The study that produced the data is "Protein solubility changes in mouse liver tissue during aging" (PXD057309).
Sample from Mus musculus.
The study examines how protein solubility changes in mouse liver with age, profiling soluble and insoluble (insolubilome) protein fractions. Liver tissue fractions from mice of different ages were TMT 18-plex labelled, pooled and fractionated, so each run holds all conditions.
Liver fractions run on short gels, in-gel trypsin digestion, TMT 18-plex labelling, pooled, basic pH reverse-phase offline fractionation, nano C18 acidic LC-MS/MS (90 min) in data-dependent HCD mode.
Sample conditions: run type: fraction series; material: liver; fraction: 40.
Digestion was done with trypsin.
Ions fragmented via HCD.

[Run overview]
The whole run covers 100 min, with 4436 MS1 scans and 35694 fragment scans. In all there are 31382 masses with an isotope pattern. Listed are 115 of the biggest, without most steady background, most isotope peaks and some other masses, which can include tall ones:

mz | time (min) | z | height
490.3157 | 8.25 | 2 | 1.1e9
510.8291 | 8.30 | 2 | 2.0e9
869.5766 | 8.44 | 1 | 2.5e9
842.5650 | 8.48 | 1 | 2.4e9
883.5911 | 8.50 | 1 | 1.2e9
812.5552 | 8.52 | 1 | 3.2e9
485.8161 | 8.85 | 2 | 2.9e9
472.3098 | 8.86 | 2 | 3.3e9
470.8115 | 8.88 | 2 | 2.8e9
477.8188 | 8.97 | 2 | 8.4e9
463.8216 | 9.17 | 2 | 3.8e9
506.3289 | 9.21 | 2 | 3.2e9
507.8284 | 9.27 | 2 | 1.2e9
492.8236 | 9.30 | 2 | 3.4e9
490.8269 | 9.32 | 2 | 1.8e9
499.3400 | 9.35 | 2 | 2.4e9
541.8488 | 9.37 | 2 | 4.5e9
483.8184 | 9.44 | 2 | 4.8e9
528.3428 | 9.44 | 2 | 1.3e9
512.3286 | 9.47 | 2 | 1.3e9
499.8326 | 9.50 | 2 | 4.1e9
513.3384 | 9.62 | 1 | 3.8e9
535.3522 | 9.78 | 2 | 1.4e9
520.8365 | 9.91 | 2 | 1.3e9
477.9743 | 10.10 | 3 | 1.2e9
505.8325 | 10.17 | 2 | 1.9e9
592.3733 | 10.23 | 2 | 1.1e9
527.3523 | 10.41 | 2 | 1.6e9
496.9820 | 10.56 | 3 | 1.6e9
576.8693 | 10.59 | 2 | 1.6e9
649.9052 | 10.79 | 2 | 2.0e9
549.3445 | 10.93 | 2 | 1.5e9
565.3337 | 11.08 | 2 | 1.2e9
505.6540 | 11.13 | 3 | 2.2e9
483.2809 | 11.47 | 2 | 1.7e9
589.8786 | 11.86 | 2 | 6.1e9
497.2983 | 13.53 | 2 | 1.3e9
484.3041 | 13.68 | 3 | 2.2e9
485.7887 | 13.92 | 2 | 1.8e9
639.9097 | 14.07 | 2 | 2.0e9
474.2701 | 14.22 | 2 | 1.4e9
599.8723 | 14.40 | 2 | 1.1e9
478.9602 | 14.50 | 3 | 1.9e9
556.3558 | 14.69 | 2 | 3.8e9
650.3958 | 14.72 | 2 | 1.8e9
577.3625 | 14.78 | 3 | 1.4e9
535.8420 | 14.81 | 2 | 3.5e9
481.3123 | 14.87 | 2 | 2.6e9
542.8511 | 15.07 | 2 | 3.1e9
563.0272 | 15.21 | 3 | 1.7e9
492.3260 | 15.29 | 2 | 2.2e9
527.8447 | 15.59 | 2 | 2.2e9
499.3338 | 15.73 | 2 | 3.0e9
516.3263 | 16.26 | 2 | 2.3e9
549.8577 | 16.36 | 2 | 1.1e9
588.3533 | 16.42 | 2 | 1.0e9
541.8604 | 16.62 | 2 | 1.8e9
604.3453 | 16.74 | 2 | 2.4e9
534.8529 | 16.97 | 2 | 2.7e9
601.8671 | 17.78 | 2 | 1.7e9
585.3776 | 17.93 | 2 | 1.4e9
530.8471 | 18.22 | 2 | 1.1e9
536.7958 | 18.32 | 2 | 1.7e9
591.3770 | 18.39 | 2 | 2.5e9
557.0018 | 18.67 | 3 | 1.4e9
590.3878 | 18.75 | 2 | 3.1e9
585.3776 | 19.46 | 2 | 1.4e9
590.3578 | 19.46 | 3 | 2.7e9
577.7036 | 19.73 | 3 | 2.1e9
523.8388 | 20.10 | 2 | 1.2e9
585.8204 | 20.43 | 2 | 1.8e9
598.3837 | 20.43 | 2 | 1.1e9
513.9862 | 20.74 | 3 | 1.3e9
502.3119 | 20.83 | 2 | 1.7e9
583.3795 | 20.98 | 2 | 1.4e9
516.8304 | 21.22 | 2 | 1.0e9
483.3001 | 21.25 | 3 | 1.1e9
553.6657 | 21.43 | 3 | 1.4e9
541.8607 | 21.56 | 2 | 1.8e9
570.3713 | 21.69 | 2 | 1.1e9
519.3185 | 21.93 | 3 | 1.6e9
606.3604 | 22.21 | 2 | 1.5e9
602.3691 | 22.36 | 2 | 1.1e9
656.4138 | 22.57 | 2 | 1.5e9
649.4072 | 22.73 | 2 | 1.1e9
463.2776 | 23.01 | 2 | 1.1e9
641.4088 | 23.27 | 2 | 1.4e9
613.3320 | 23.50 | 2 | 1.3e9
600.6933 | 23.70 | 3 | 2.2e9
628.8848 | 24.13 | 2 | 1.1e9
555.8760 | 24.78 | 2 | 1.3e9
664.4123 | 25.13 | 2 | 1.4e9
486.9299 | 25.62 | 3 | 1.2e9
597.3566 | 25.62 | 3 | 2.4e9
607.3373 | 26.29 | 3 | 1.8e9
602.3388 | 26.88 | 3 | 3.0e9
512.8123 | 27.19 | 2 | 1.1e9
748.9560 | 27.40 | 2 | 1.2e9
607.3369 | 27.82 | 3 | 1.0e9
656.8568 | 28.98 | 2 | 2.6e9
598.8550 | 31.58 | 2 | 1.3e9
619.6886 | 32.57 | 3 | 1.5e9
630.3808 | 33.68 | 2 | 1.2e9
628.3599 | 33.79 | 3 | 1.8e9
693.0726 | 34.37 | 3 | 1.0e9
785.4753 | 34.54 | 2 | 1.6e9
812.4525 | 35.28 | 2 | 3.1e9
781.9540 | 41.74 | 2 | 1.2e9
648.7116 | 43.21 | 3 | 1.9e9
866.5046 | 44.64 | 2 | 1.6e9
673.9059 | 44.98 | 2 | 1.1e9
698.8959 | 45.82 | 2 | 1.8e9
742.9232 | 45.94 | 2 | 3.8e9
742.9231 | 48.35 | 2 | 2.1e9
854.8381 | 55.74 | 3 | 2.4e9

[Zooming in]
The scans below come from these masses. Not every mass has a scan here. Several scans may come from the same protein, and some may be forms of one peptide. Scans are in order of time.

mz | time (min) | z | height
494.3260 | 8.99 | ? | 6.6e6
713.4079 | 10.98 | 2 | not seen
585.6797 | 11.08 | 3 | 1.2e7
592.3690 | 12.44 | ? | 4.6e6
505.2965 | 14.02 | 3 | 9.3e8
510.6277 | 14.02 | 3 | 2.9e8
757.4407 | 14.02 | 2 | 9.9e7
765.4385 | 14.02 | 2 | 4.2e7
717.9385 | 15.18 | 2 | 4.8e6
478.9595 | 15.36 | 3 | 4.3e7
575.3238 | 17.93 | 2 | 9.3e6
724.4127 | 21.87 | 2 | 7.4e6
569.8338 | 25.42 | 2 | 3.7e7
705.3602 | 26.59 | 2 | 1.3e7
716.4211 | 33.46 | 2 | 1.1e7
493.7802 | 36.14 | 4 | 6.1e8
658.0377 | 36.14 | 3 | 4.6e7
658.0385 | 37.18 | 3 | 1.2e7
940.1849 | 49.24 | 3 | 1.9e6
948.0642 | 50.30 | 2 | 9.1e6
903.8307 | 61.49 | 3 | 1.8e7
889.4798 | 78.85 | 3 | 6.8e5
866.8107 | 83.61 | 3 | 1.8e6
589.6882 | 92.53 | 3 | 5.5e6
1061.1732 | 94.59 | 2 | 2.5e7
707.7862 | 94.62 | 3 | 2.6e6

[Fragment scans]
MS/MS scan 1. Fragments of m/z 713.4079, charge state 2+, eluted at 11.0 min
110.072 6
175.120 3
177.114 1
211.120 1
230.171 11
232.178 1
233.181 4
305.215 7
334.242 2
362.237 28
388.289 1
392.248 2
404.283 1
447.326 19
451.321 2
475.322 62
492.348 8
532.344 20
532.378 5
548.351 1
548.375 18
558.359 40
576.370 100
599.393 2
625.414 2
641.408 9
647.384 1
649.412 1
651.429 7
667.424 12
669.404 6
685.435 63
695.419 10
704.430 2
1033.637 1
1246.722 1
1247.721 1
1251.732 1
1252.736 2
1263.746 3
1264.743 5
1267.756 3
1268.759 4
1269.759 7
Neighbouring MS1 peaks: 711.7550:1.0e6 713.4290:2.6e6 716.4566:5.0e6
Best candidate: (tmtpro)-VMHESSK(tmtpro) [fairly high, 90%]
Source protein: Bridging integrator 2 (Bin2, D3Z6Q9)
Fragment ions: 305.22 -> intact tag | 110.07 -> imm. H | 451.32 -> y1 | 404.28 -> b1

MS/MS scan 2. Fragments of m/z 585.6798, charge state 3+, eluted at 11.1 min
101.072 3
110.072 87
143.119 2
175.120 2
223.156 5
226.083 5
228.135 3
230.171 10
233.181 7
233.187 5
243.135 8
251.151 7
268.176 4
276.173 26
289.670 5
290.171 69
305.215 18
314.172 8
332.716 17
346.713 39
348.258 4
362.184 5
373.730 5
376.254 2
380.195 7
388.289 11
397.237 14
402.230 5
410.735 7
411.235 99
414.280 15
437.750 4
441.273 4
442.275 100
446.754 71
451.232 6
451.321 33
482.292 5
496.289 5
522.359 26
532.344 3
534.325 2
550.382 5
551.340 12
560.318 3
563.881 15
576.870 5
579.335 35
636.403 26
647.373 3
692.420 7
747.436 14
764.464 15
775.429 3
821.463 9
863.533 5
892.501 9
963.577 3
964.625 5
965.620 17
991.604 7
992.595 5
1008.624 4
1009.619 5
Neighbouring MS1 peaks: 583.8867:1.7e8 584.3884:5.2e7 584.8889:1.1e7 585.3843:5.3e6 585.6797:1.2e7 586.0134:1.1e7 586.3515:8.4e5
Best candidate: (tmtpro)-HHLEAVQNAK(tmtpro) [high, 99%]
Source protein: Bridging integrator 2 (Bin2, D3Z6Q9)
Fragment ions: 442.28 -> b1 | 411.24 -> b4++ | 110.07 -> imm. H | 446.75 -> b5++ | 290.17 -> b2++ | 346.71 -> b3++ | 579.34 -> b2 | 451.32 -> y1 | 636.40 -> y3 | 522.36 -> y2 | 305.22 -> intact tag | 764.46 -> y4 | 414.28 -> a1 | 747.44 -> y4-NH3 | 551.34 -> a2 | 821.46 -> b4 | 892.50 -> b5 | 243.14 -> internal-LE | 314.17 -> internal-LEA | 692.42 -> b3 | 251.15 -> internal-HL | 380.20 -> internal-HLE | 451.23 -> internal-HLEA | 223.16 -> internal-HL-CO | 863.53 -> y5 | 496.29 -> b6++ | 362.18 -> internal-HLE-H2O | 402.23 -> b4-H2O++ | 437.75 -> b5-H2O++ | 101.07 -> imm. Q | 560.32 -> b7++ | 228.14 -> internal-VQ

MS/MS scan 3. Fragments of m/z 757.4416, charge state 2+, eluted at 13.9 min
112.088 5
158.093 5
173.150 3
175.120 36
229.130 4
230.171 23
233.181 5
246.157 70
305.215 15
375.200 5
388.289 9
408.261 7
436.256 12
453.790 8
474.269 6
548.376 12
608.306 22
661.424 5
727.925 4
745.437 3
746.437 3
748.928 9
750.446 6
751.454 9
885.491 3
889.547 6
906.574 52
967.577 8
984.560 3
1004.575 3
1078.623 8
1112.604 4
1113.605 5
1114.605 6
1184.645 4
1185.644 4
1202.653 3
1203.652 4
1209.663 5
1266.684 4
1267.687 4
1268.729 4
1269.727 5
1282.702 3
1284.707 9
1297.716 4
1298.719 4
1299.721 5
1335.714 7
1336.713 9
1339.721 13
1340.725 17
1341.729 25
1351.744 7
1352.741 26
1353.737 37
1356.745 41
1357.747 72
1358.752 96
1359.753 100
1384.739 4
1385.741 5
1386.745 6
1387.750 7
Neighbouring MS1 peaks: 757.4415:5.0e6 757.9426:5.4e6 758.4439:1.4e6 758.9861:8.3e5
Best candidate: (tmtpro)-MGDK(tmtpro)VEAR [high, 99%]
Source protein: Pyruvate carboxylase, mitochondrial (Pc, Q05920)
Fragment ions: 246.16 -> y2 | 906.57 -> y5 | 175.12 -> y1 | 608.31 -> b3 | 305.22 -> intact tag | 436.26 -> b1 | 748.93 -> parent-NH3++ | 453.79 -> y5++ | 1078.62 -> y7 | 408.26 -> a1 | 889.55 -> y5-NH3 | 474.27 -> y4 | 158.09 -> y1-NH3 | 112.09 -> imm. R-NH3 | 661.42 -> internal-K(tmtpro)VE | 375.20 -> y3 | 1269.73 -> b6 iso1 | 1268.73 -> b6 | 229.13 -> y2-NH3 | 1004.58 -> y6-NH3

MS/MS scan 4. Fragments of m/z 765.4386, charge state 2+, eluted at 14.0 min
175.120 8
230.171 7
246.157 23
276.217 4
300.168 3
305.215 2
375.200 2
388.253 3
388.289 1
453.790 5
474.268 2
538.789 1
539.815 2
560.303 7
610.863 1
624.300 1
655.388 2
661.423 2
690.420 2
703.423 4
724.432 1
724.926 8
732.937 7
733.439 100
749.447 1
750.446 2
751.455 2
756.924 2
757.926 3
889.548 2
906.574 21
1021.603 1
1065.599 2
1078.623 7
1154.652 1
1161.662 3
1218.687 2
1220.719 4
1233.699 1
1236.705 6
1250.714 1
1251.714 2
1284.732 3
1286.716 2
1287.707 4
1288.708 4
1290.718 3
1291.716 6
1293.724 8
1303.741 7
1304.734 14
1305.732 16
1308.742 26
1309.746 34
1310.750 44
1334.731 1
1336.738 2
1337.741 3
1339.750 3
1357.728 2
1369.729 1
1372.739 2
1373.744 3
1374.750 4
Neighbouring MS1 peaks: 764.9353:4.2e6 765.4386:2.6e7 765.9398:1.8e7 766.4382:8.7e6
Relative to scan 3, this peptide measures about 15.99 Da heavier. Recurring here: that scan's y1, y2, y3, y4, y5, y5++ and y7. Shifted by that mass: that scan's b3 to 624.30.
Best candidate: (tmtpro)-M(ox)GDK(tmtpro)VEAR [high, 99%]
Source protein: Pyruvate carboxylase, mitochondrial (Pc, Q05920)
Fragment ions: 733.44 -> parent-CH4SO++ | 246.16 -> y2 | 906.57 -> y5 | 175.12 -> y1 | 1078.62 -> y7 | 560.30 -> b3-CH4SO | 453.79 -> y5++ | 1220.72 -> b6-CH4SO | 1337.74 -> b7-H2O | 305.22 -> intact tag | 474.27 -> y4 | 539.82 -> y7++ | 375.20 -> y3 | 889.55 -> y5-NH3 | 756.92 -> parent-NH3++ | 624.30 -> b3 | 1021.60 -> y6

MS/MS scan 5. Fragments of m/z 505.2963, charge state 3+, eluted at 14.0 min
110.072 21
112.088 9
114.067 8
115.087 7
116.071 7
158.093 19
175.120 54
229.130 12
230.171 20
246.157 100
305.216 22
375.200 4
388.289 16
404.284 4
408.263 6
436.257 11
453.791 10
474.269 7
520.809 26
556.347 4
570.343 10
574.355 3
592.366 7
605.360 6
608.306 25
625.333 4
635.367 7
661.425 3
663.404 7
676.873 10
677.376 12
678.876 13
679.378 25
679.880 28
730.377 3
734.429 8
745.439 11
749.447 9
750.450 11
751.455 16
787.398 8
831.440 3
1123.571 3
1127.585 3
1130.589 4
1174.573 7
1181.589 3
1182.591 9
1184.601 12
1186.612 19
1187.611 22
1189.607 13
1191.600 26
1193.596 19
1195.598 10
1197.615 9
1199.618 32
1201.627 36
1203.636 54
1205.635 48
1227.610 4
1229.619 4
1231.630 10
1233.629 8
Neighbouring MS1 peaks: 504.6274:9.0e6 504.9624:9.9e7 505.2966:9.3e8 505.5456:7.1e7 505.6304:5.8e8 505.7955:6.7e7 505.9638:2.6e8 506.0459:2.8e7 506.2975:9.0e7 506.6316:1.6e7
Same neutral mass as scan 3, at another charge and at about the same time. Recurring here: that scan's b1, b3, y1, y2, y3, y4 and y5++.
Best candidate: (tmtpro)-MGDK(tmtpro)VEAR [high, 99%]
Source protein: Pyruvate carboxylase, mitochondrial (Pc, Q05920)
Fragment ions: 246.16 -> y2 | 175.12 -> y1 | 520.81 -> b4++ | 608.31 -> b3 | 305.22 -> intact tag | 158.09 -> y1-NH3 | 229.13 -> y2-NH3 | 436.26 -> b1 | 453.79 -> y5++ | 570.34 -> b5++ | 112.09 -> imm. R-NH3 | 474.27 -> y4 | 605.36 -> internal-GDK(tmtpro) | 408.26 -> a1 | 375.20 -> y3 | 661.43 -> internal-K(tmtpro)VE

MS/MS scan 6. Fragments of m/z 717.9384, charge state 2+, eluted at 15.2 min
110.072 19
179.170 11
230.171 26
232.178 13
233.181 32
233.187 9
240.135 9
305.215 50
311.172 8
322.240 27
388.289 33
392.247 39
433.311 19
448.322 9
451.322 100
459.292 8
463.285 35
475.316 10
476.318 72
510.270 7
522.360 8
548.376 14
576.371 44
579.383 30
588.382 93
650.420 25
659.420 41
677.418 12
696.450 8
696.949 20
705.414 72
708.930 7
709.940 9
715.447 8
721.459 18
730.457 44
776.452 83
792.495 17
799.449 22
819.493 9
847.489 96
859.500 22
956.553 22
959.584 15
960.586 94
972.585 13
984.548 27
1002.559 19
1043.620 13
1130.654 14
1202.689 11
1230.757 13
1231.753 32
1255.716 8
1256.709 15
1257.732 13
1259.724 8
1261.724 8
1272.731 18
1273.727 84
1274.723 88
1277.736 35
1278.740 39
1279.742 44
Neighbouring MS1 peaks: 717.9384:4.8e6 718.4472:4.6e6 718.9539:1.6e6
Best candidate: (tmtpro)-SALEAAHK(tmtpro) [high, 99%]
Source protein: Alcohol dehydrogenase class-3 (Adh5, P28474)
Fragment ions: 451.32 -> y1 | 847.49 -> b6 | 588.38 -> y2 | 776.45 -> b5 | 705.41 -> b4 | 305.22 -> intact tag | 576.37 -> b3 | 730.46 -> y4 | 659.42 -> y3 | 392.25 -> b1 | 463.29 -> b2 | 984.55 -> b7 | 956.55 -> a7 | 859.50 -> y5 | 110.07 -> imm. H | 433.31 -> y1-H2O | 548.38 -> a3 | 972.59 -> y6 | 1043.62 -> y7 | 677.42 -> a4 | 819.49 -> a6 | 708.93 -> parent-H2O++

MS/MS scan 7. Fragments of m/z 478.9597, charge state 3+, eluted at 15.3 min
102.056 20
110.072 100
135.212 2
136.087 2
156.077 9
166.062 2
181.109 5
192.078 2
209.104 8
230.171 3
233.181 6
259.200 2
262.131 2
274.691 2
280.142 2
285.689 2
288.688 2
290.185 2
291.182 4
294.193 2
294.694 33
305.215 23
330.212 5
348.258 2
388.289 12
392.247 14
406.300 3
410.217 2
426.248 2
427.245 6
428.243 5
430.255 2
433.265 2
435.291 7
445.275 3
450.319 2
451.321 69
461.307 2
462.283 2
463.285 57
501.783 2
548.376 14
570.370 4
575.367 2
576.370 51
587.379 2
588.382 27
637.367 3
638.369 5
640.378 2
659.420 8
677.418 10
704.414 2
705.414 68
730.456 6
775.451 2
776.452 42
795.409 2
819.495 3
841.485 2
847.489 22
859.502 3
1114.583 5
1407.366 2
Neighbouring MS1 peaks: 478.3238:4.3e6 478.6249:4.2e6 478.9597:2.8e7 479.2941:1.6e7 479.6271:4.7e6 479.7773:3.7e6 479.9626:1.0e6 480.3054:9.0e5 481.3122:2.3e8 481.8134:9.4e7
The same neutral mass as scan 6, in a different charge state and at about the same time. Shared peaks include scan 6's b4, b5, b6, y1, y2, y3, y4 and y5.
Best candidate: (tmtpro)-SALEAAHK(tmtpro) [high, 99%]
Source protein: Alcohol dehydrogenase class-3 (Adh5, P28474)
Fragment ions: 110.07 -> imm. H | 451.32 -> y1 | 705.41 -> b4 | 463.29 -> b2 | 576.37 -> b3 | 776.45 -> b5 | 294.69 -> y2++ | 588.38 -> y2 | 305.22 -> intact tag | 847.49 -> b6 | 102.06 -> imm. E | 392.25 -> b1 | 548.38 -> a3 | 677.42 -> a4 | 659.42 -> y3 | 209.10 -> internal-AH | 435.29 -> a2 | 730.46 -> y4 | 181.11 -> internal-AH-CO | 330.21 -> y3++ | 570.37 -> y2-H2O | 859.50 -> y5 | 445.28 -> b2-H2O | 819.50 -> a6 | 280.14 -> internal-AAH | 430.26 -> y5++ | 841.49 -> y5-H2O

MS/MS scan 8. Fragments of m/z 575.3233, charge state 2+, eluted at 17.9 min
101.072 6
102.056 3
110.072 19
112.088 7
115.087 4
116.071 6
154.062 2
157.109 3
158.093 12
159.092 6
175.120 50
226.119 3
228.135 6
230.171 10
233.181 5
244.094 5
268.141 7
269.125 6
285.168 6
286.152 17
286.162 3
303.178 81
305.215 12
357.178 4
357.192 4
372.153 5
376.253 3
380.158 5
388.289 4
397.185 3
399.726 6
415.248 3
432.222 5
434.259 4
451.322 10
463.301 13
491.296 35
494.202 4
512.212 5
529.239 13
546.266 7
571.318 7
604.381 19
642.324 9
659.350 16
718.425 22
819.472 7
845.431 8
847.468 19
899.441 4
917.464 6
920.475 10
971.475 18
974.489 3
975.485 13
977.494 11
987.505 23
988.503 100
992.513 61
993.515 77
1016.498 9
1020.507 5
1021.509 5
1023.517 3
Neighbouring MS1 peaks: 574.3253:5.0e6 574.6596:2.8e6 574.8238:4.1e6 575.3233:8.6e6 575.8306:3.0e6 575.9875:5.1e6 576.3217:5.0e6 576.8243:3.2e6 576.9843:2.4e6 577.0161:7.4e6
Best candidate: not identified

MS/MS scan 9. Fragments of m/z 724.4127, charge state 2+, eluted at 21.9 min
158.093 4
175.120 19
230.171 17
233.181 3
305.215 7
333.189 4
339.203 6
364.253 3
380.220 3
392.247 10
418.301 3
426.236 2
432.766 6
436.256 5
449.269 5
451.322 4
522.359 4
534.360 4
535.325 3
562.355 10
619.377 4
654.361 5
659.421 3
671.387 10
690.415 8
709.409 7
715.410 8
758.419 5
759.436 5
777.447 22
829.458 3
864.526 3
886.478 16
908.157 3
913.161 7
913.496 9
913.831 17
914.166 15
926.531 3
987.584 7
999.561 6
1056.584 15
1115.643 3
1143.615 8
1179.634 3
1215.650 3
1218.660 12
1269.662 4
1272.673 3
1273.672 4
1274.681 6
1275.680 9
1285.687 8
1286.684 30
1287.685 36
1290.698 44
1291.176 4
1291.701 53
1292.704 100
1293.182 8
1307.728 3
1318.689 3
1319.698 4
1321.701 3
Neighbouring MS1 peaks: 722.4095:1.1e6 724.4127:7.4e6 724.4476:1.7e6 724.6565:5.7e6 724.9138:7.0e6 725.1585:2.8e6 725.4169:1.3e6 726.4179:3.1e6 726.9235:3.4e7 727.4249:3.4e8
Best candidate: (tmtpro)-SGLGASPLQSAR [fairly high, 90%]
Source protein: AMP deaminase 2 (Ampd2, Q9DBT5)
Fragment ions: 777.45 -> b6 | 175.12 -> y1 | 886.48 -> y9 | 1056.58 -> y11 | 671.39 -> y6 | 562.36 -> b3 | 392.25 -> b1 | 690.42 -> b5 | 715.41 -> parent-H2O++ | 987.58 -> b8 | 305.22 -> intact tag | 339.20 -> internal-PLQ | 999.56 -> y10 | 758.42 -> y7 | 759.44 -> b6-H2O | 654.36 -> y6-NH3 | 449.27 -> b2 | 619.38 -> b4 | 158.09 -> y1-NH3 | 333.19 -> y3 | 534.36 -> a3 | 364.25 -> a1 | 829.46 -> y8 | 1115.64 -> b9 | 426.24 -> internal-SPLQ

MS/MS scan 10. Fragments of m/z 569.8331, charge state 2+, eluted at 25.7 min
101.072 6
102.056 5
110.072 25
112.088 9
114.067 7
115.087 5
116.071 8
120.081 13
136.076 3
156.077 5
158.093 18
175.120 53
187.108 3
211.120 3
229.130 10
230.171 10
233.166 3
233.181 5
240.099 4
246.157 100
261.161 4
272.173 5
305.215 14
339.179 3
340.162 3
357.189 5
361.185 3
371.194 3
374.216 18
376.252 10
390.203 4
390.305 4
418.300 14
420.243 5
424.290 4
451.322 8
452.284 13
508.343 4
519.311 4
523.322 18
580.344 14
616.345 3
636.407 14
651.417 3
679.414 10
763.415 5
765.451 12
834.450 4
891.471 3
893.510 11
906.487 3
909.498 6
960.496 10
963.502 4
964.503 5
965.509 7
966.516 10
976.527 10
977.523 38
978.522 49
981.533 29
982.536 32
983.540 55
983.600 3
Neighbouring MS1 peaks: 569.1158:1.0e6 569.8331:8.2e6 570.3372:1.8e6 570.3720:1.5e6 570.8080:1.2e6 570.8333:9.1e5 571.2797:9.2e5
Best candidate: (tmtpro)-AFLEQAR [high, 99%]
Source protein: Long-chain fatty acid transport protein 2 (Slc27a2, O35488)
Fragment ions: 246.16 -> y2 | 175.12 -> y1 | 374.22 -> y3 | 158.09 -> y1-NH3 | 523.32 -> b2 | 305.22 -> intact tag | 636.41 -> b3 | 120.08 -> imm. F | 765.45 -> b4 | 893.51 -> b5 | 229.13 -> y2-NH3 | 376.25 -> b1 | 112.09 -> imm. R-NH3 | 101.07 -> imm. Q | 763.42 -> y6 | 357.19 -> y3-NH3 | 102.06 -> imm. E | 390.20 -> internal-FLE | 616.35 -> y5 | 371.19 -> internal-LEQ

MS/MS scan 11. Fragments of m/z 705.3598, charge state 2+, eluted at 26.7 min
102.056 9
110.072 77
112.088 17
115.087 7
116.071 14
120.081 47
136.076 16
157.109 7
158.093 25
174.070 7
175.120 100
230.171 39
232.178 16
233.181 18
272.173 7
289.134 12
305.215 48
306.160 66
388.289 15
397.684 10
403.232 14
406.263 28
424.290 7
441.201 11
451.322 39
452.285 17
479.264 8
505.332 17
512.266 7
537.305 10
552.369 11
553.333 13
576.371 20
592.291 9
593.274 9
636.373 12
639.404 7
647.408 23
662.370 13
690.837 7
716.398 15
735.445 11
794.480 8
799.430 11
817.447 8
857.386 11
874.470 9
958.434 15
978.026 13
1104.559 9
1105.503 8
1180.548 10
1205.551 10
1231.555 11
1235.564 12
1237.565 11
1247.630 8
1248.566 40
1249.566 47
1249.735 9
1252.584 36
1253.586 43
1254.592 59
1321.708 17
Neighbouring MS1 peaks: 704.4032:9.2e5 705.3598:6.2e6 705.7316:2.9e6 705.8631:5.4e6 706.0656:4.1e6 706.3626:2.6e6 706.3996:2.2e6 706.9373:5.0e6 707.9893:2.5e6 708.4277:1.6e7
Best candidate: (tmtpro)-FTYTGTEMR [high, 99%]
Source protein: Lys-63-specific deubiquitinase BRCC36 (Brcc3, P46737)
Fragment ions: 175.12 -> y1 | 306.16 -> y2 | 305.22 -> intact tag | 120.08 -> imm. F | 158.09 -> y1-NH3 | 452.29 -> b1 | 112.09 -> imm. R-NH3 | 136.08 -> imm. Y | 958.43 -> y8 | 716.40 -> b3 | 553.33 -> b2 | 289.13 -> y2-NH3 | 799.43 -> b4-H2O | 857.39 -> y7 | 102.06 -> imm. E | 593.27 -> y5 | 1104.56 -> b7 | 874.47 -> b5 | 817.45 -> b4 | 157.11 -> y1-H2O | 424.29 -> a1
Likely co-fragmented peptide: (tmtpro)-TVAAFGGENK(tmtpro)EVER, charge 3, m/z 705.73; its peaks: 403.23 -> y3 | 505.33 -> b2 | 576.37 -> b3 | 647.41 -> b4 | 794.48 -> b5 | 1321.71 -> y9

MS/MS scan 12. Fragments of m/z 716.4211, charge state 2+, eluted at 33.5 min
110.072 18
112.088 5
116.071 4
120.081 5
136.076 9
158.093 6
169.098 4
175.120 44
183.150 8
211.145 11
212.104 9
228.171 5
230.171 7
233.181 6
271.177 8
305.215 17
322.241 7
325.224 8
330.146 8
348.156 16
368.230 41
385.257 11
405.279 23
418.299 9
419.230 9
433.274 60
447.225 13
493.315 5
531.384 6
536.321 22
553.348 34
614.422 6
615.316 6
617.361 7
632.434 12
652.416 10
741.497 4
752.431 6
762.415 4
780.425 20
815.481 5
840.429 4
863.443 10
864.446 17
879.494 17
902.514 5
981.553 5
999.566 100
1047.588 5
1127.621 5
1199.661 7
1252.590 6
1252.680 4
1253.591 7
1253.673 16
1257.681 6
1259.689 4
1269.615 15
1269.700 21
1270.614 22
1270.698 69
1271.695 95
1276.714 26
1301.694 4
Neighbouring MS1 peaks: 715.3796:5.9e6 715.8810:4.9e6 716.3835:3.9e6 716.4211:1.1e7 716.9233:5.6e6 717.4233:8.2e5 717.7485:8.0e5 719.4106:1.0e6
Best candidate: (tmtpro)-QPSYVPAPLR [high, 99%]
Source protein: LIM domain only 7 (Lmo7, A0AAQ4VMW3)
Fragment ions: 999.57 -> y9 | 433.27 -> b1 | 175.12 -> y1 | 368.23 -> y3-NH3 | 553.35 -> y5 | 405.28 -> a1 | 536.32 -> y5-NH3 | 780.43 -> b4 | 879.49 -> b5 | 305.22 -> intact tag | 348.16 -> internal-PSY | 447.23 -> internal-PSYV | 385.26 -> y3 | 211.15 -> internal-PL | 652.42 -> y6 | 136.08 -> imm. Y | 183.15 -> internal-PL-CO | 330.15 -> internal-PSY-H2O | 271.18 -> y2-NH3 | 617.36 -> b3 | 158.09 -> y1-NH3 | 752.43 -> a4 | 615.32 -> internal-PSYVPA | 902.51 -> y8 | 815.48 -> y7 | 1047.59 -> b7 | 112.09 -> imm. R-NH3 | 981.55 -> y9-H2O | 169.10 -> internal-PA | 762.42 -> b4-H2O

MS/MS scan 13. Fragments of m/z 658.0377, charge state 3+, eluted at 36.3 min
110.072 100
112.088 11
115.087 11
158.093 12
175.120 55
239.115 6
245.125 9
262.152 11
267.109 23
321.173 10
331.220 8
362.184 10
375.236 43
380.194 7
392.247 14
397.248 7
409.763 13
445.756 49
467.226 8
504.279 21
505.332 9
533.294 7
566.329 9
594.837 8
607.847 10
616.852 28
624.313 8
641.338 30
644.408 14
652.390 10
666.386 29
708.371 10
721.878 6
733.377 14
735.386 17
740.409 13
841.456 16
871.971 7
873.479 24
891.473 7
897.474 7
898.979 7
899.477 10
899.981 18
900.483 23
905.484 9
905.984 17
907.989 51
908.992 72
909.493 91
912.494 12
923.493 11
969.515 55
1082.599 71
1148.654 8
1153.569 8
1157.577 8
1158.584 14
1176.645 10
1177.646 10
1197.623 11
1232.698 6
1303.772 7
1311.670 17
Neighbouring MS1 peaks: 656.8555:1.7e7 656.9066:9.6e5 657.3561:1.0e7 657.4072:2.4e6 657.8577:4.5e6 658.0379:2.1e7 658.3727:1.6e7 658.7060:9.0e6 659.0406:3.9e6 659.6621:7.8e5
Best candidate: (tmtpro)-SLRNDIGATVHELSR [high, 99%]
Source protein: Phenylalanine-4-hydroxylase (Pah, P16331)
Fragment ions: 110.07 -> imm. H | 1082.60 -> y10 | 175.12 -> y1 | 969.52 -> y9 | 445.76 -> b5++ | 375.24 -> y3 | 641.34 -> y5 | 666.39 -> b10++ | 616.85 -> b9++ | 873.48 -> b5-NH3 | 267.11 -> internal-HE | 504.28 -> y4 | 1311.67 -> y12 | 841.46 -> y7 | 392.25 -> b1 | 644.41 -> b3-NH3 | 740.41 -> y6 | 912.49 -> y8 | 158.09 -> y1-NH3 | 112.09 -> imm. R-NH3 | 1197.62 -> y11 | 262.15 -> y2 | 607.85 -> b9-H2O++ | 321.17 -> y5++ | 362.18 -> internal-HEL-H2O | 505.33 -> b2 | 245.13 -> y2-NH3 | 566.33 -> b8++ | 624.31 -> y5-NH3 | 331.22 -> b3++ | 467.23 -> internal-TVHE | 380.19 -> internal-HEL | 533.29 -> y10-NH3++ | 1232.70 -> b9 | 239.12 -> internal-HE-CO

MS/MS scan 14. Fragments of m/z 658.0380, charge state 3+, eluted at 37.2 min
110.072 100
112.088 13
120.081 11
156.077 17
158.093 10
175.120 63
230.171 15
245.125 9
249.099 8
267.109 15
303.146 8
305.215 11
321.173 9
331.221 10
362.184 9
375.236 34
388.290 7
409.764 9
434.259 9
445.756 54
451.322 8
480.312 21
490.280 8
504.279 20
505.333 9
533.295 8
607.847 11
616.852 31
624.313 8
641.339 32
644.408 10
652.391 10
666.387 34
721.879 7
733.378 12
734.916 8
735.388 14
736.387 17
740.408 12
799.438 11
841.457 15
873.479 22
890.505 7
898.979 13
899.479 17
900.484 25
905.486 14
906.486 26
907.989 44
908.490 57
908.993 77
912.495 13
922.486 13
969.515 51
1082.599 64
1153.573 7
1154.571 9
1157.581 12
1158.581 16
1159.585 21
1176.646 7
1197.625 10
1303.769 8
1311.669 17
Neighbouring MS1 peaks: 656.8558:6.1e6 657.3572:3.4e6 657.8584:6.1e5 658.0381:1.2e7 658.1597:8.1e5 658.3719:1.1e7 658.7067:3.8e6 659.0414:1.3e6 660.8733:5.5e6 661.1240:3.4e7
The same precursor as scan 13. Shared peaks include scan 13's y5++, y6, y7, y8, y9, y10, y11 and y12.
Best candidate: (tmtpro)-SLRNDIGATVHELSR [high, 99%]
Source protein: Phenylalanine-4-hydroxylase (Pah, P16331)
Fragment ions: 110.07 -> imm. H | 1082.60 -> y10 | 175.12 -> y1 | 445.76 -> b5++ | 969.52 -> y9 | 375.24 -> y3 | 666.39 -> b10++ | 641.34 -> y5 | 616.85 -> b9++ | 873.48 -> b5-NH3 | 504.28 -> y4 | 1311.67 -> y12 | 841.46 -> y7 | 267.11 -> internal-HE | 912.50 -> y8 | 112.09 -> imm. R-NH3 | 740.41 -> y6 | 305.22 -> intact tag | 607.85 -> b9-H2O++ | 799.44 -> b12++ | 158.09 -> y1-NH3 | 644.41 -> b3-NH3 | 1197.63 -> y11 | 331.22 -> b3++ | 321.17 -> y5++ | 245.13 -> y2-NH3 | 505.33 -> b2 | 624.31 -> y5-NH3 | 734.92 -> b11++ | 533.30 -> y10-NH3++ | 249.10 -> internal-HE-H2O | 890.51 -> b5

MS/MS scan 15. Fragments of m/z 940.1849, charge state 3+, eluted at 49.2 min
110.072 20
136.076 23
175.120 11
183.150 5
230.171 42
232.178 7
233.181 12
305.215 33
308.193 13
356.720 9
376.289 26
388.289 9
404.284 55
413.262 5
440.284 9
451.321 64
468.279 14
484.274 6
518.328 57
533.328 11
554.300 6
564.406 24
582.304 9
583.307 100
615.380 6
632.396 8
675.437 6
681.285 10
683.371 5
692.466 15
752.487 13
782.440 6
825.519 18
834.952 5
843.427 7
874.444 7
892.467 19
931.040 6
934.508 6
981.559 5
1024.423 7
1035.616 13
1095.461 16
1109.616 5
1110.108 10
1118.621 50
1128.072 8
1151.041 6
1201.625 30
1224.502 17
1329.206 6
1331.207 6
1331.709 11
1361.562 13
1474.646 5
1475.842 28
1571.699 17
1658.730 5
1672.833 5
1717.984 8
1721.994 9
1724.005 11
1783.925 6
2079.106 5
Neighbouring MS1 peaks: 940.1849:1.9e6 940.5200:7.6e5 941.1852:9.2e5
Best candidate: (tmtpro)-YDPYTQRVEVLDNTQQLK(tmtpro) [fairly high, 90%]
Source protein: Phenylalanine-4-hydroxylase (Pah, P16331)
Fragment ions: 583.31 -> b2 | 451.32 -> y1 | 1118.62 -> y16++ | 305.22 -> intact tag | 564.41 -> y2 | 136.08 -> imm. Y | 892.47 -> b12++ | 692.47 -> y3 | 468.28 -> b1 | 1035.62 -> y6 | 1110.11 -> y16-NH3++ | 440.28 -> a1 | 1128.07 -> b16++ | 843.43 -> b4 | 675.44 -> y3-NH3 | 1783.93 -> b12 | 934.51 -> parent-NH3+++ | 1109.62 -> y16-H2O++ | 834.95 -> b11++

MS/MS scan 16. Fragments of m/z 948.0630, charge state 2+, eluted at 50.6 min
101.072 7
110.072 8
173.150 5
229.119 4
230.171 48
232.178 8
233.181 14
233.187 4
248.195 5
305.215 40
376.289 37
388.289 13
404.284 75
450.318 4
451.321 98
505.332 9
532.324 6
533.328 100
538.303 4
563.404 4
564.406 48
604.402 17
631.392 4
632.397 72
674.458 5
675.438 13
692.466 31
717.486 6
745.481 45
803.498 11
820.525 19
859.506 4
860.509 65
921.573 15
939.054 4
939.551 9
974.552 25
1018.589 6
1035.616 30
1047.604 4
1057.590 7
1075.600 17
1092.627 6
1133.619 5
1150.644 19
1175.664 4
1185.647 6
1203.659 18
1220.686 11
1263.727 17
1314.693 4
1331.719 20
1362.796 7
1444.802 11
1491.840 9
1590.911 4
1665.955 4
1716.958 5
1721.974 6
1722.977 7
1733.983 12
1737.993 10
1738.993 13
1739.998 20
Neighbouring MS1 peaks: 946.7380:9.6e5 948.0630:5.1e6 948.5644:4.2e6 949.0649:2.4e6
Compared with scan 15, this peptide measures about 923.42 Da lighter. Recurring here: that scan's y1, y2, y3 and y6. Moved by the same mass: that scan's b12 to 860.51 (b5 here).
Best candidate: (tmtpro)-VEVLDNTQQLK(tmtpro) [high, 99%]
Source protein: Phenylalanine-4-hydroxylase (Pah, P16331)
Fragment ions: 533.33 -> b2 | 451.32 -> y1 | 404.28 -> b1 | 632.40 -> b3 | 860.51 -> b5 | 564.41 -> y2 | 745.48 -> b4 | 305.22 -> intact tag | 376.29 -> a1 | 692.47 -> y3 | 1035.62 -> y6 | 974.55 -> b6 | 1331.72 -> b9 | 820.53 -> y4 | 1150.64 -> y7 | 1203.66 -> b8 | 1075.60 -> b7 | 1263.73 -> y8 | 604.40 -> a3 | 921.57 -> y5 | 675.44 -> y3-NH3 | 803.50 -> y4-NH3 | 1444.80 -> b10 | 505.33 -> a2 | 1491.84 -> y10 | 939.55 -> parent-NH3++ | 1057.59 -> b7-H2O | 1362.80 -> y9 | 101.07 -> imm. Q | 717.49 -> a4 | 1018.59 -> y6-NH3 | 1185.65 -> b8-H2O | 674.46 -> y3-H2O | 1133.62 -> y7-NH3 | 1314.69 -> b9-NH3 | 1047.60 -> a7 | 939.05 -> parent-H2O++ | 229.12 -> internal-EV | 1175.66 -> a8

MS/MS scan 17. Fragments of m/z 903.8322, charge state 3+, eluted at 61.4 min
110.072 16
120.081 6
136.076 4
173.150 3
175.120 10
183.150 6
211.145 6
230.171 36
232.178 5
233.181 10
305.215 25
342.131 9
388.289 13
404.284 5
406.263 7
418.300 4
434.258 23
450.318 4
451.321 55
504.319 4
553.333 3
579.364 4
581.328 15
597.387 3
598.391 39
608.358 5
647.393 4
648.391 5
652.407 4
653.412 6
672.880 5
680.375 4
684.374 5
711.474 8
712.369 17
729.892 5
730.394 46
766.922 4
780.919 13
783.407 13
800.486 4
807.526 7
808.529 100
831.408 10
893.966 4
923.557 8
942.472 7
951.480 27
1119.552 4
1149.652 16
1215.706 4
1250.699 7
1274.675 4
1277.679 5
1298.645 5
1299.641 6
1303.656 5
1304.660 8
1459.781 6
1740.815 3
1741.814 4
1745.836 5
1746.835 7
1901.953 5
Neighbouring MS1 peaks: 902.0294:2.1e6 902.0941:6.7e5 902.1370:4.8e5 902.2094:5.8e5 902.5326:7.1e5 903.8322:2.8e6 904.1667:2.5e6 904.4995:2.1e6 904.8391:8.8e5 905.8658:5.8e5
Best candidate: (tmtpro)-EFMAK(tmtpro)EDTPEDPLFK(tmtpro) [high, 99%]
Source protein: Dehydrogenase/reductase SDR family member 1 (Dhrs1, Q99L04)
Fragment ions: 808.53 -> y4 | 451.32 -> y1 | 730.39 -> b7++ | 598.39 -> y2 | 951.48 -> b11++ | 305.22 -> intact tag | 434.26 -> b1 | 712.37 -> b3 | 1149.65 -> y7 | 581.33 -> b2 | 780.92 -> b8++ | 783.41 -> b4 | 342.13 -> internal-PED | 923.56 -> y5 | 711.47 -> y3 | 1250.70 -> y8 | 406.26 -> a1 | 942.47 -> b11-H2O++ | 120.08 -> imm. F | 211.15 -> internal-PL | 1459.78 -> b7 | 183.15 -> internal-PL-CO | 672.88 -> b6++ | 608.36 -> b5++ | 684.37 -> a3 | 1901.95 -> b11 | 893.97 -> b10++ | 1215.71 -> b5 | 553.33 -> a2

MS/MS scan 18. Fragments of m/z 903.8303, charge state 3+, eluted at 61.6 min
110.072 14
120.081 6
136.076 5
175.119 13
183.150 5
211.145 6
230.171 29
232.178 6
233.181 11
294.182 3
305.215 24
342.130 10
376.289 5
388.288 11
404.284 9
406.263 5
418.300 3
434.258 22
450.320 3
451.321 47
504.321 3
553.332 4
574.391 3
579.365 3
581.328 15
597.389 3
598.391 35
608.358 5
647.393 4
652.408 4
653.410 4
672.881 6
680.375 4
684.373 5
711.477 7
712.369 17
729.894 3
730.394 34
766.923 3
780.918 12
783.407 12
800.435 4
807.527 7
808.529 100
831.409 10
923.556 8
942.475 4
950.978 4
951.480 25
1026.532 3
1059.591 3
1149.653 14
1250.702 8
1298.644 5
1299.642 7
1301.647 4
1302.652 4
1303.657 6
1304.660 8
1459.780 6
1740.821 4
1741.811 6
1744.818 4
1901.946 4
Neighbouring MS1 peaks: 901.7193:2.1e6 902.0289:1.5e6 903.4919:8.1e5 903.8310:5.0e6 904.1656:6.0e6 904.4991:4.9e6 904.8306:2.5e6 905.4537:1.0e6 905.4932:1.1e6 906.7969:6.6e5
The same precursor as scan 17 and at about the same time. Shared peaks include that scan's b11++, y1, y2, y3, y4, y5, y7 and y8.
Best candidate: (tmtpro)-EFMAK(tmtpro)EDTPEDPLFK(tmtpro) [high, 99%]
Source protein: Dehydrogenase/reductase SDR family member 1 (Dhrs1, Q99L04)
Fragment ions: 808.53 -> y4 | 451.32 -> y1 | 598.39 -> y2 | 730.39 -> b7++ | 951.48 -> b11++ | 305.22 -> intact tag | 434.26 -> b1 | 712.37 -> b3 | 581.33 -> b2 | 1149.65 -> y7 | 780.92 -> b8++ | 783.41 -> b4 | 342.13 -> internal-PED | 1250.70 -> y8 | 923.56 -> y5 | 711.48 -> y3 | 1459.78 -> b7 | 672.88 -> b6++ | 120.08 -> imm. F | 211.15 -> internal-PL | 406.26 -> a1 | 608.36 -> b5++ | 183.15 -> internal-PL-CO | 684.37 -> a3 | 1901.95 -> b11 | 942.48 -> b11-H2O++ | 553.33 -> a2

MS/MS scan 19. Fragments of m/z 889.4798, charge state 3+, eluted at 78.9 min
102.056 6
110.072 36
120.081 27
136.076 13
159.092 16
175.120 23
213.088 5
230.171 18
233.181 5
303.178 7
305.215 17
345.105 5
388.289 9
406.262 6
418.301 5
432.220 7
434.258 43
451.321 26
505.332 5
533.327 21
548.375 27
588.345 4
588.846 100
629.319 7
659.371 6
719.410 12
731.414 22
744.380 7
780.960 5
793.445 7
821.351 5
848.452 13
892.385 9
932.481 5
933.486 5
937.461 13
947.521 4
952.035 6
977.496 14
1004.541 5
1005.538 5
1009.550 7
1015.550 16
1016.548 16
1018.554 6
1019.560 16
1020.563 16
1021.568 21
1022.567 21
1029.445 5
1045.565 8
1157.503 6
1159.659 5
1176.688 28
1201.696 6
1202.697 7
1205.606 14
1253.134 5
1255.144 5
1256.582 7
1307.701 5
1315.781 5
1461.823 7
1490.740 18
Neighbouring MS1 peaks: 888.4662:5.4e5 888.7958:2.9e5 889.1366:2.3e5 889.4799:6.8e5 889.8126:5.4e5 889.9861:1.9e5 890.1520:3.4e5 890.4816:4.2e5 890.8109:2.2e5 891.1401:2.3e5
Best candidate: (tmtpro)-EVWEELDGLDPNRFNPK(tmtpro) [high, 99%]
Source protein: Nucleobindin-1 (Nucb1, Q02819)
Fragment ions: 588.85 -> y7++ | 434.26 -> b1 | 1176.69 -> y7 | 548.38 -> y2 | 120.08 -> imm. F | 451.32 -> y1 | 731.41 -> y10++ | 533.33 -> b2 | 1490.74 -> b10 | 305.22 -> intact tag | 159.09 -> imm. W | 1205.61 -> b7 | 977.50 -> b5 | 848.45 -> b4 | 719.41 -> b3 | 629.32 -> internal-PNRFN | 1461.82 -> y10 | 102.06 -> imm. E | 406.26 -> a1 | 1159.66 -> y7-NH3 | 505.33 -> a2 | 213.09 -> internal-DP

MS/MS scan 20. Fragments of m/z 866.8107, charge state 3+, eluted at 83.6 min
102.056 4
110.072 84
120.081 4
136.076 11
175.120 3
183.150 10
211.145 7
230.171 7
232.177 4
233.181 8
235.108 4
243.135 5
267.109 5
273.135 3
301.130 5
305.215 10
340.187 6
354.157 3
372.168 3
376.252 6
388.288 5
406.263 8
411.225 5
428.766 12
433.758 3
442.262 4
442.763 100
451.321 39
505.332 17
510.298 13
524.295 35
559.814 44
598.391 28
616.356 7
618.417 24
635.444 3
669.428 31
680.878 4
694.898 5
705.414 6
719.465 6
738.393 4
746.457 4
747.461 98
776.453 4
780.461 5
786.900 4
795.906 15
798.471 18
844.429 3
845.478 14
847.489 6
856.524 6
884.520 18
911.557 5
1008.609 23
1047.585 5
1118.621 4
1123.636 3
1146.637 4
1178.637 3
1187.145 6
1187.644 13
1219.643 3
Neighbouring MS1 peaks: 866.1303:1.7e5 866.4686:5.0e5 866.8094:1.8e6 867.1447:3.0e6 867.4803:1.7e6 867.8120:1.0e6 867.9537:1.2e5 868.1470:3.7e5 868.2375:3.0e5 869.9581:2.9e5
Best candidate: (tmtpro)-TVLEHYALEDDPLEAFK(tmtpro) [high, 99%]
Source protein: Mitochondrial import inner membrane translocase subunit TIM50 (Timm50, Q9D880)
Fragment ions: 442.76 -> b5++ | 747.46 -> b4 | 110.07 -> imm. H | 559.81 -> b7++ | 451.32 -> y1 | 524.30 -> b6++ | 669.43 -> y3 | 598.39 -> y2 | 618.42 -> b3 | 1008.61 -> y6 | 884.52 -> b5 | 798.47 -> y4 | 505.33 -> b2 | 795.91 -> b11++ | 136.08 -> imm. Y | 183.15 -> internal-PL-CO | 305.22 -> intact tag | 406.26 -> b1 | 211.15 -> internal-PL | 616.36 -> b8++ | 340.19 -> internal-PLE | 719.47 -> a4 | 856.52 -> a5 | 243.14 -> internal-LE | 1047.59 -> b6 | 267.11 -> internal-EH | 411.23 -> internal-PLEA | 301.13 -> internal-HY | 911.56 -> y5 | 780.46 -> y4-H2O | 1118.62 -> b7 | 738.39 -> b10++ | 680.88 -> b9++ | 235.11 -> internal-YA | 102.06 -> imm. E | 120.08 -> imm. F | 786.90 -> b11-H2O++ | 433.76 -> b5-H2O++ | 1123.64 -> y7 | 273.14 -> internal-HY-CO | 844.43 -> b12++ | 372.17 -> internal-HYA

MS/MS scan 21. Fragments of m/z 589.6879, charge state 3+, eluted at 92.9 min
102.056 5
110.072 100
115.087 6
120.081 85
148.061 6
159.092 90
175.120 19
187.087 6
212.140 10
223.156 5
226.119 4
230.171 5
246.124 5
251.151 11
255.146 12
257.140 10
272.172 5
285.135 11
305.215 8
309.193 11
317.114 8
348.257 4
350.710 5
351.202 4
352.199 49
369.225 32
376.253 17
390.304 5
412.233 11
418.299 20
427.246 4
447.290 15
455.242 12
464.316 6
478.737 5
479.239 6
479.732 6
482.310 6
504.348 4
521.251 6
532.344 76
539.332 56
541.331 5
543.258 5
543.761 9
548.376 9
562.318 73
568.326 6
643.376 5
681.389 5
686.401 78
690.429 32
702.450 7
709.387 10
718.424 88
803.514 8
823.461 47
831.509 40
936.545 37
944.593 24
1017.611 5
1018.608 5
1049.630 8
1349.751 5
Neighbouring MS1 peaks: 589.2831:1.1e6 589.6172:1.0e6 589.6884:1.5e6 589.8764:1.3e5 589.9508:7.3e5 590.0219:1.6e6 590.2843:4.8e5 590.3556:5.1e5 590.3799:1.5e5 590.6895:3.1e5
Best candidate: (tmtpro)-LNWILHFGLPPR [high, 99%]
Source protein: 2-hydroxyacyl-CoA lyase 1 (Hacl1, Q9QXE0)
Fragment ions: 110.07 -> imm. H | 159.09 -> imm. W | 718.42 -> b3 | 120.08 -> imm. F | 686.40 -> y6 | 532.34 -> b2 | 539.33 -> y5 | 352.20 -> y3-NH3 | 823.46 -> y7 | 831.51 -> b4 | 936.55 -> y8 | 369.23 -> y3 | 690.43 -> a3 | 944.59 -> b5 | 418.30 -> b1 | 175.12 -> y1 | 455.24 -> internal-LHFG | 255.15 -> y2-NH3 | 412.23 -> y7++ | 285.14 -> internal-HF | 251.15 -> internal-LH | 257.14 -> internal-HF-CO | 803.51 -> a4 | 305.22 -> intact tag | 1049.63 -> y9 | 482.31 -> y4 | 1349.75 -> y11 | 390.30 -> a1 | 541.33 -> b6++ | 643.38 -> b8++ | 223.16 -> internal-LH-CO | 272.17 -> y2 | 504.35 -> a2

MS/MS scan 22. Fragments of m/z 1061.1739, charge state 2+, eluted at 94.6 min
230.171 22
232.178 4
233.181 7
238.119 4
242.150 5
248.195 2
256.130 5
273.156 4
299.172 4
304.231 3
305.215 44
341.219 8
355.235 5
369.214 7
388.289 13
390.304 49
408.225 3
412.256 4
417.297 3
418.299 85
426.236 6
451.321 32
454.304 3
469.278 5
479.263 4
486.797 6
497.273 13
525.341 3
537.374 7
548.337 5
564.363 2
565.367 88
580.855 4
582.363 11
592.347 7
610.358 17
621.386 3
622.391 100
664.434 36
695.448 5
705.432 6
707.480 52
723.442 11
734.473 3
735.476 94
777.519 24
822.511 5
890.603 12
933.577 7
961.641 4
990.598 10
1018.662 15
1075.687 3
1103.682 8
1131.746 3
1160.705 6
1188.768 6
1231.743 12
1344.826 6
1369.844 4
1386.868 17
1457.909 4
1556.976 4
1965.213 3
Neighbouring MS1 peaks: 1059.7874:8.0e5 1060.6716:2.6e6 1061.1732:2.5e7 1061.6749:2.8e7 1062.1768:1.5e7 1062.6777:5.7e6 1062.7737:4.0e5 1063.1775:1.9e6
Best candidate: (tmtpro)-IFGLPTGLGALLVNK(tmtpro) [high, 99%]
Source protein: Molybdenum cofactor sulfurase (Mocos, Q14CH1)
Fragment ions: 622.39 -> b3 | 735.48 -> b4 | 565.37 -> b2 | 418.30 -> b1 | 707.48 -> a4 | 390.30 -> a1 | 305.22 -> intact tag | 664.43 -> y3 | 451.32 -> y1 | 777.52 -> y4 | 1386.87 -> y11 | 1018.66 -> y7 | 497.27 -> internal-PTGLGA | 1231.74 -> b10 | 890.60 -> y5 | 990.60 -> b7 | 1103.68 -> b8 | 537.37 -> a2 | 933.58 -> b6 | 369.21 -> internal-GLPT | 426.24 -> internal-PTGLG | 1188.77 -> y9 | 1344.83 -> b11 | 1160.71 -> b9 | 355.24 -> internal-LGAL | 256.13 -> internal-PTG | 242.15 -> internal-LGA | 548.34 -> y2-NH3 | 1457.91 -> b12 | 961.64 -> y6 | 299.17 -> internal-GLGA | 238.12 -> internal-PTG-H2O | 1369.84 -> y11-NH3 | 1556.98 -> b13 | 1075.69 -> a8 | 1131.75 -> y8

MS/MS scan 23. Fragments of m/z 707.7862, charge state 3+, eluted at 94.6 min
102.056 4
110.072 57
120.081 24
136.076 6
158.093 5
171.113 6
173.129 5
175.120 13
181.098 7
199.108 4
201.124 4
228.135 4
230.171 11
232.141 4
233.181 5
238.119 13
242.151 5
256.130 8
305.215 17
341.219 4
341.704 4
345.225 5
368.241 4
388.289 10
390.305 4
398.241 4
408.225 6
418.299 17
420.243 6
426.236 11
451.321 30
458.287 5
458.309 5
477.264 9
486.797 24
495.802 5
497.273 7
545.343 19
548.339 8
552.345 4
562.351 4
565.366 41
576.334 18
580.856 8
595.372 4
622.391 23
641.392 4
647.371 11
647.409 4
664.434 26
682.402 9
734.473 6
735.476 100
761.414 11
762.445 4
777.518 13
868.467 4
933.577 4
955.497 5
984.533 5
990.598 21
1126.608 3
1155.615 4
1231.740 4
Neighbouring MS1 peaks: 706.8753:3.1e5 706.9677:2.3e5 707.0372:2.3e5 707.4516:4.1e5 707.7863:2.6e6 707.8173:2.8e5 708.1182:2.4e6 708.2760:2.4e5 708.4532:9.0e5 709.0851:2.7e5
The same neutral mass as scan 22, in a different charge state and at about the same time. The peaks in common include that scan's b3, b4, b6, b7, b10, y1, y3 and y4.
Best candidate: (tmtpro)-IFGLPTGLGALLVNK(tmtpro) [high, 99%]
Source protein: Molybdenum cofactor sulfurase (Mocos, Q14CH1)
Fragment ions: 735.48 -> b4 | 565.37 -> b2 | 451.32 -> y1 | 664.43 -> y3 | 120.08 -> imm. F | 622.39 -> b3 | 990.60 -> b7 | 305.22 -> intact tag | 418.30 -> b1 | 238.12 -> internal-PTG-H2O | 777.52 -> y4 | 426.24 -> internal-PTGLG | 548.34 -> y2-NH3 | 256.13 -> internal-PTG | 497.27 -> internal-PTGLGA | 181.10 -> internal-PT-H2O | 171.11 -> internal-GL | 242.15 -> internal-LGA | 1231.74 -> b10 | 933.58 -> b6 | 390.31 -> a1 | 199.11 -> internal-PT | 647.41 -> y3-NH3 | 228.14 -> internal-GLG

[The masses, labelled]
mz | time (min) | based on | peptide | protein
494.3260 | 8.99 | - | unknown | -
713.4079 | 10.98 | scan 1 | (tmtpro)-VMHESSK(tmtpro) | Bin2
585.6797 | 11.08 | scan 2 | (tmtpro)-HHLEAVQNAK(tmtpro) | Bin2
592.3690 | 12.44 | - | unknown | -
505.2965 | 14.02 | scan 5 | (tmtpro)-MGDK(tmtpro)VEAR | Pc
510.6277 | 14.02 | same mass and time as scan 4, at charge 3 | (tmtpro)-M(ox)GDK(tmtpro)VEAR | Pc
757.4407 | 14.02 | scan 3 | (tmtpro)-MGDK(tmtpro)VEAR | Pc
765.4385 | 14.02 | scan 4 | (tmtpro)-M(ox)GDK(tmtpro)VEAR | Pc
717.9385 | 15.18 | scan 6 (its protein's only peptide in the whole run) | (tmtpro)-SALEAAHK(tmtpro) | Adh5 (rests on one peptide)
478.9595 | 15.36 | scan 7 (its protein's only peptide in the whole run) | (tmtpro)-SALEAAHK(tmtpro) | Adh5 (rests on one peptide)
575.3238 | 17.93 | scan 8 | unknown | -
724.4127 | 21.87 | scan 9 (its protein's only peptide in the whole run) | (tmtpro)-SGLGASPLQSAR | Ampd2 (rests on one peptide)
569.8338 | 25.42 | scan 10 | (tmtpro)-AFLEQAR | Slc27a2
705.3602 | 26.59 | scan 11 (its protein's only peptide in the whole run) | (tmtpro)-FTYTGTEMR | Brcc3 (rests on one peptide)
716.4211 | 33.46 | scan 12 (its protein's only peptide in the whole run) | (tmtpro)-QPSYVPAPLR | Lmo7 (rests on one peptide)
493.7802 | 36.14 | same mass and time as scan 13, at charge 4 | (tmtpro)-SLRNDIGATVHELSR | Pah
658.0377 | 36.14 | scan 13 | (tmtpro)-SLRNDIGATVHELSR | Pah
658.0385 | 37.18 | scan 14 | (tmtpro)-SLRNDIGATVHELSR | Pah
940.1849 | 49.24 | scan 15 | (tmtpro)-YDPYTQRVEVLDNTQQLK(tmtpro) | Pah
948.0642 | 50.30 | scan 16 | (tmtpro)-VEVLDNTQQLK(tmtpro) | Pah
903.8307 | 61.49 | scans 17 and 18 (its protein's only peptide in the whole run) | (tmtpro)-EFMAK(tmtpro)EDTPEDPLFK(tmtpro) | Dhrs1 (rests on one peptide)
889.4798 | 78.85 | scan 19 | (tmtpro)-EVWEELDGLDPNRFNPK(tmtpro) | Nucb1
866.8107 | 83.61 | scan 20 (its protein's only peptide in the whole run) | (tmtpro)-TVLEHYALEDDPLEAFK(tmtpro) | Timm50 (rests on one peptide)
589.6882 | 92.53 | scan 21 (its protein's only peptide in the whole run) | (tmtpro)-LNWILHFGLPPR | Hacl1 (rests on one peptide)
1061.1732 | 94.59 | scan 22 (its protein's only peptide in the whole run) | (tmtpro)-IFGLPTGLGALLVNK(tmtpro) | Mocos (rests on one peptide)
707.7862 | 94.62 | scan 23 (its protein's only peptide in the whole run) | (tmtpro)-IFGLPTGLGALLVNK(tmtpro) | Mocos (rests on one peptide)

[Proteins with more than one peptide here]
- Scans 1 and 2: 2 peptides of Bridging integrator 2 (Bin2, D3Z6Q9). These scans cover residues 73-79 and 154-163 of its 489 residues.
- Scans 13, 14, 15 and 16: 3 peptides of Phenylalanine-4-hydroxylase (Pah, P16331). These scans cover residues 97-111 and 414-431 of its 453 residues.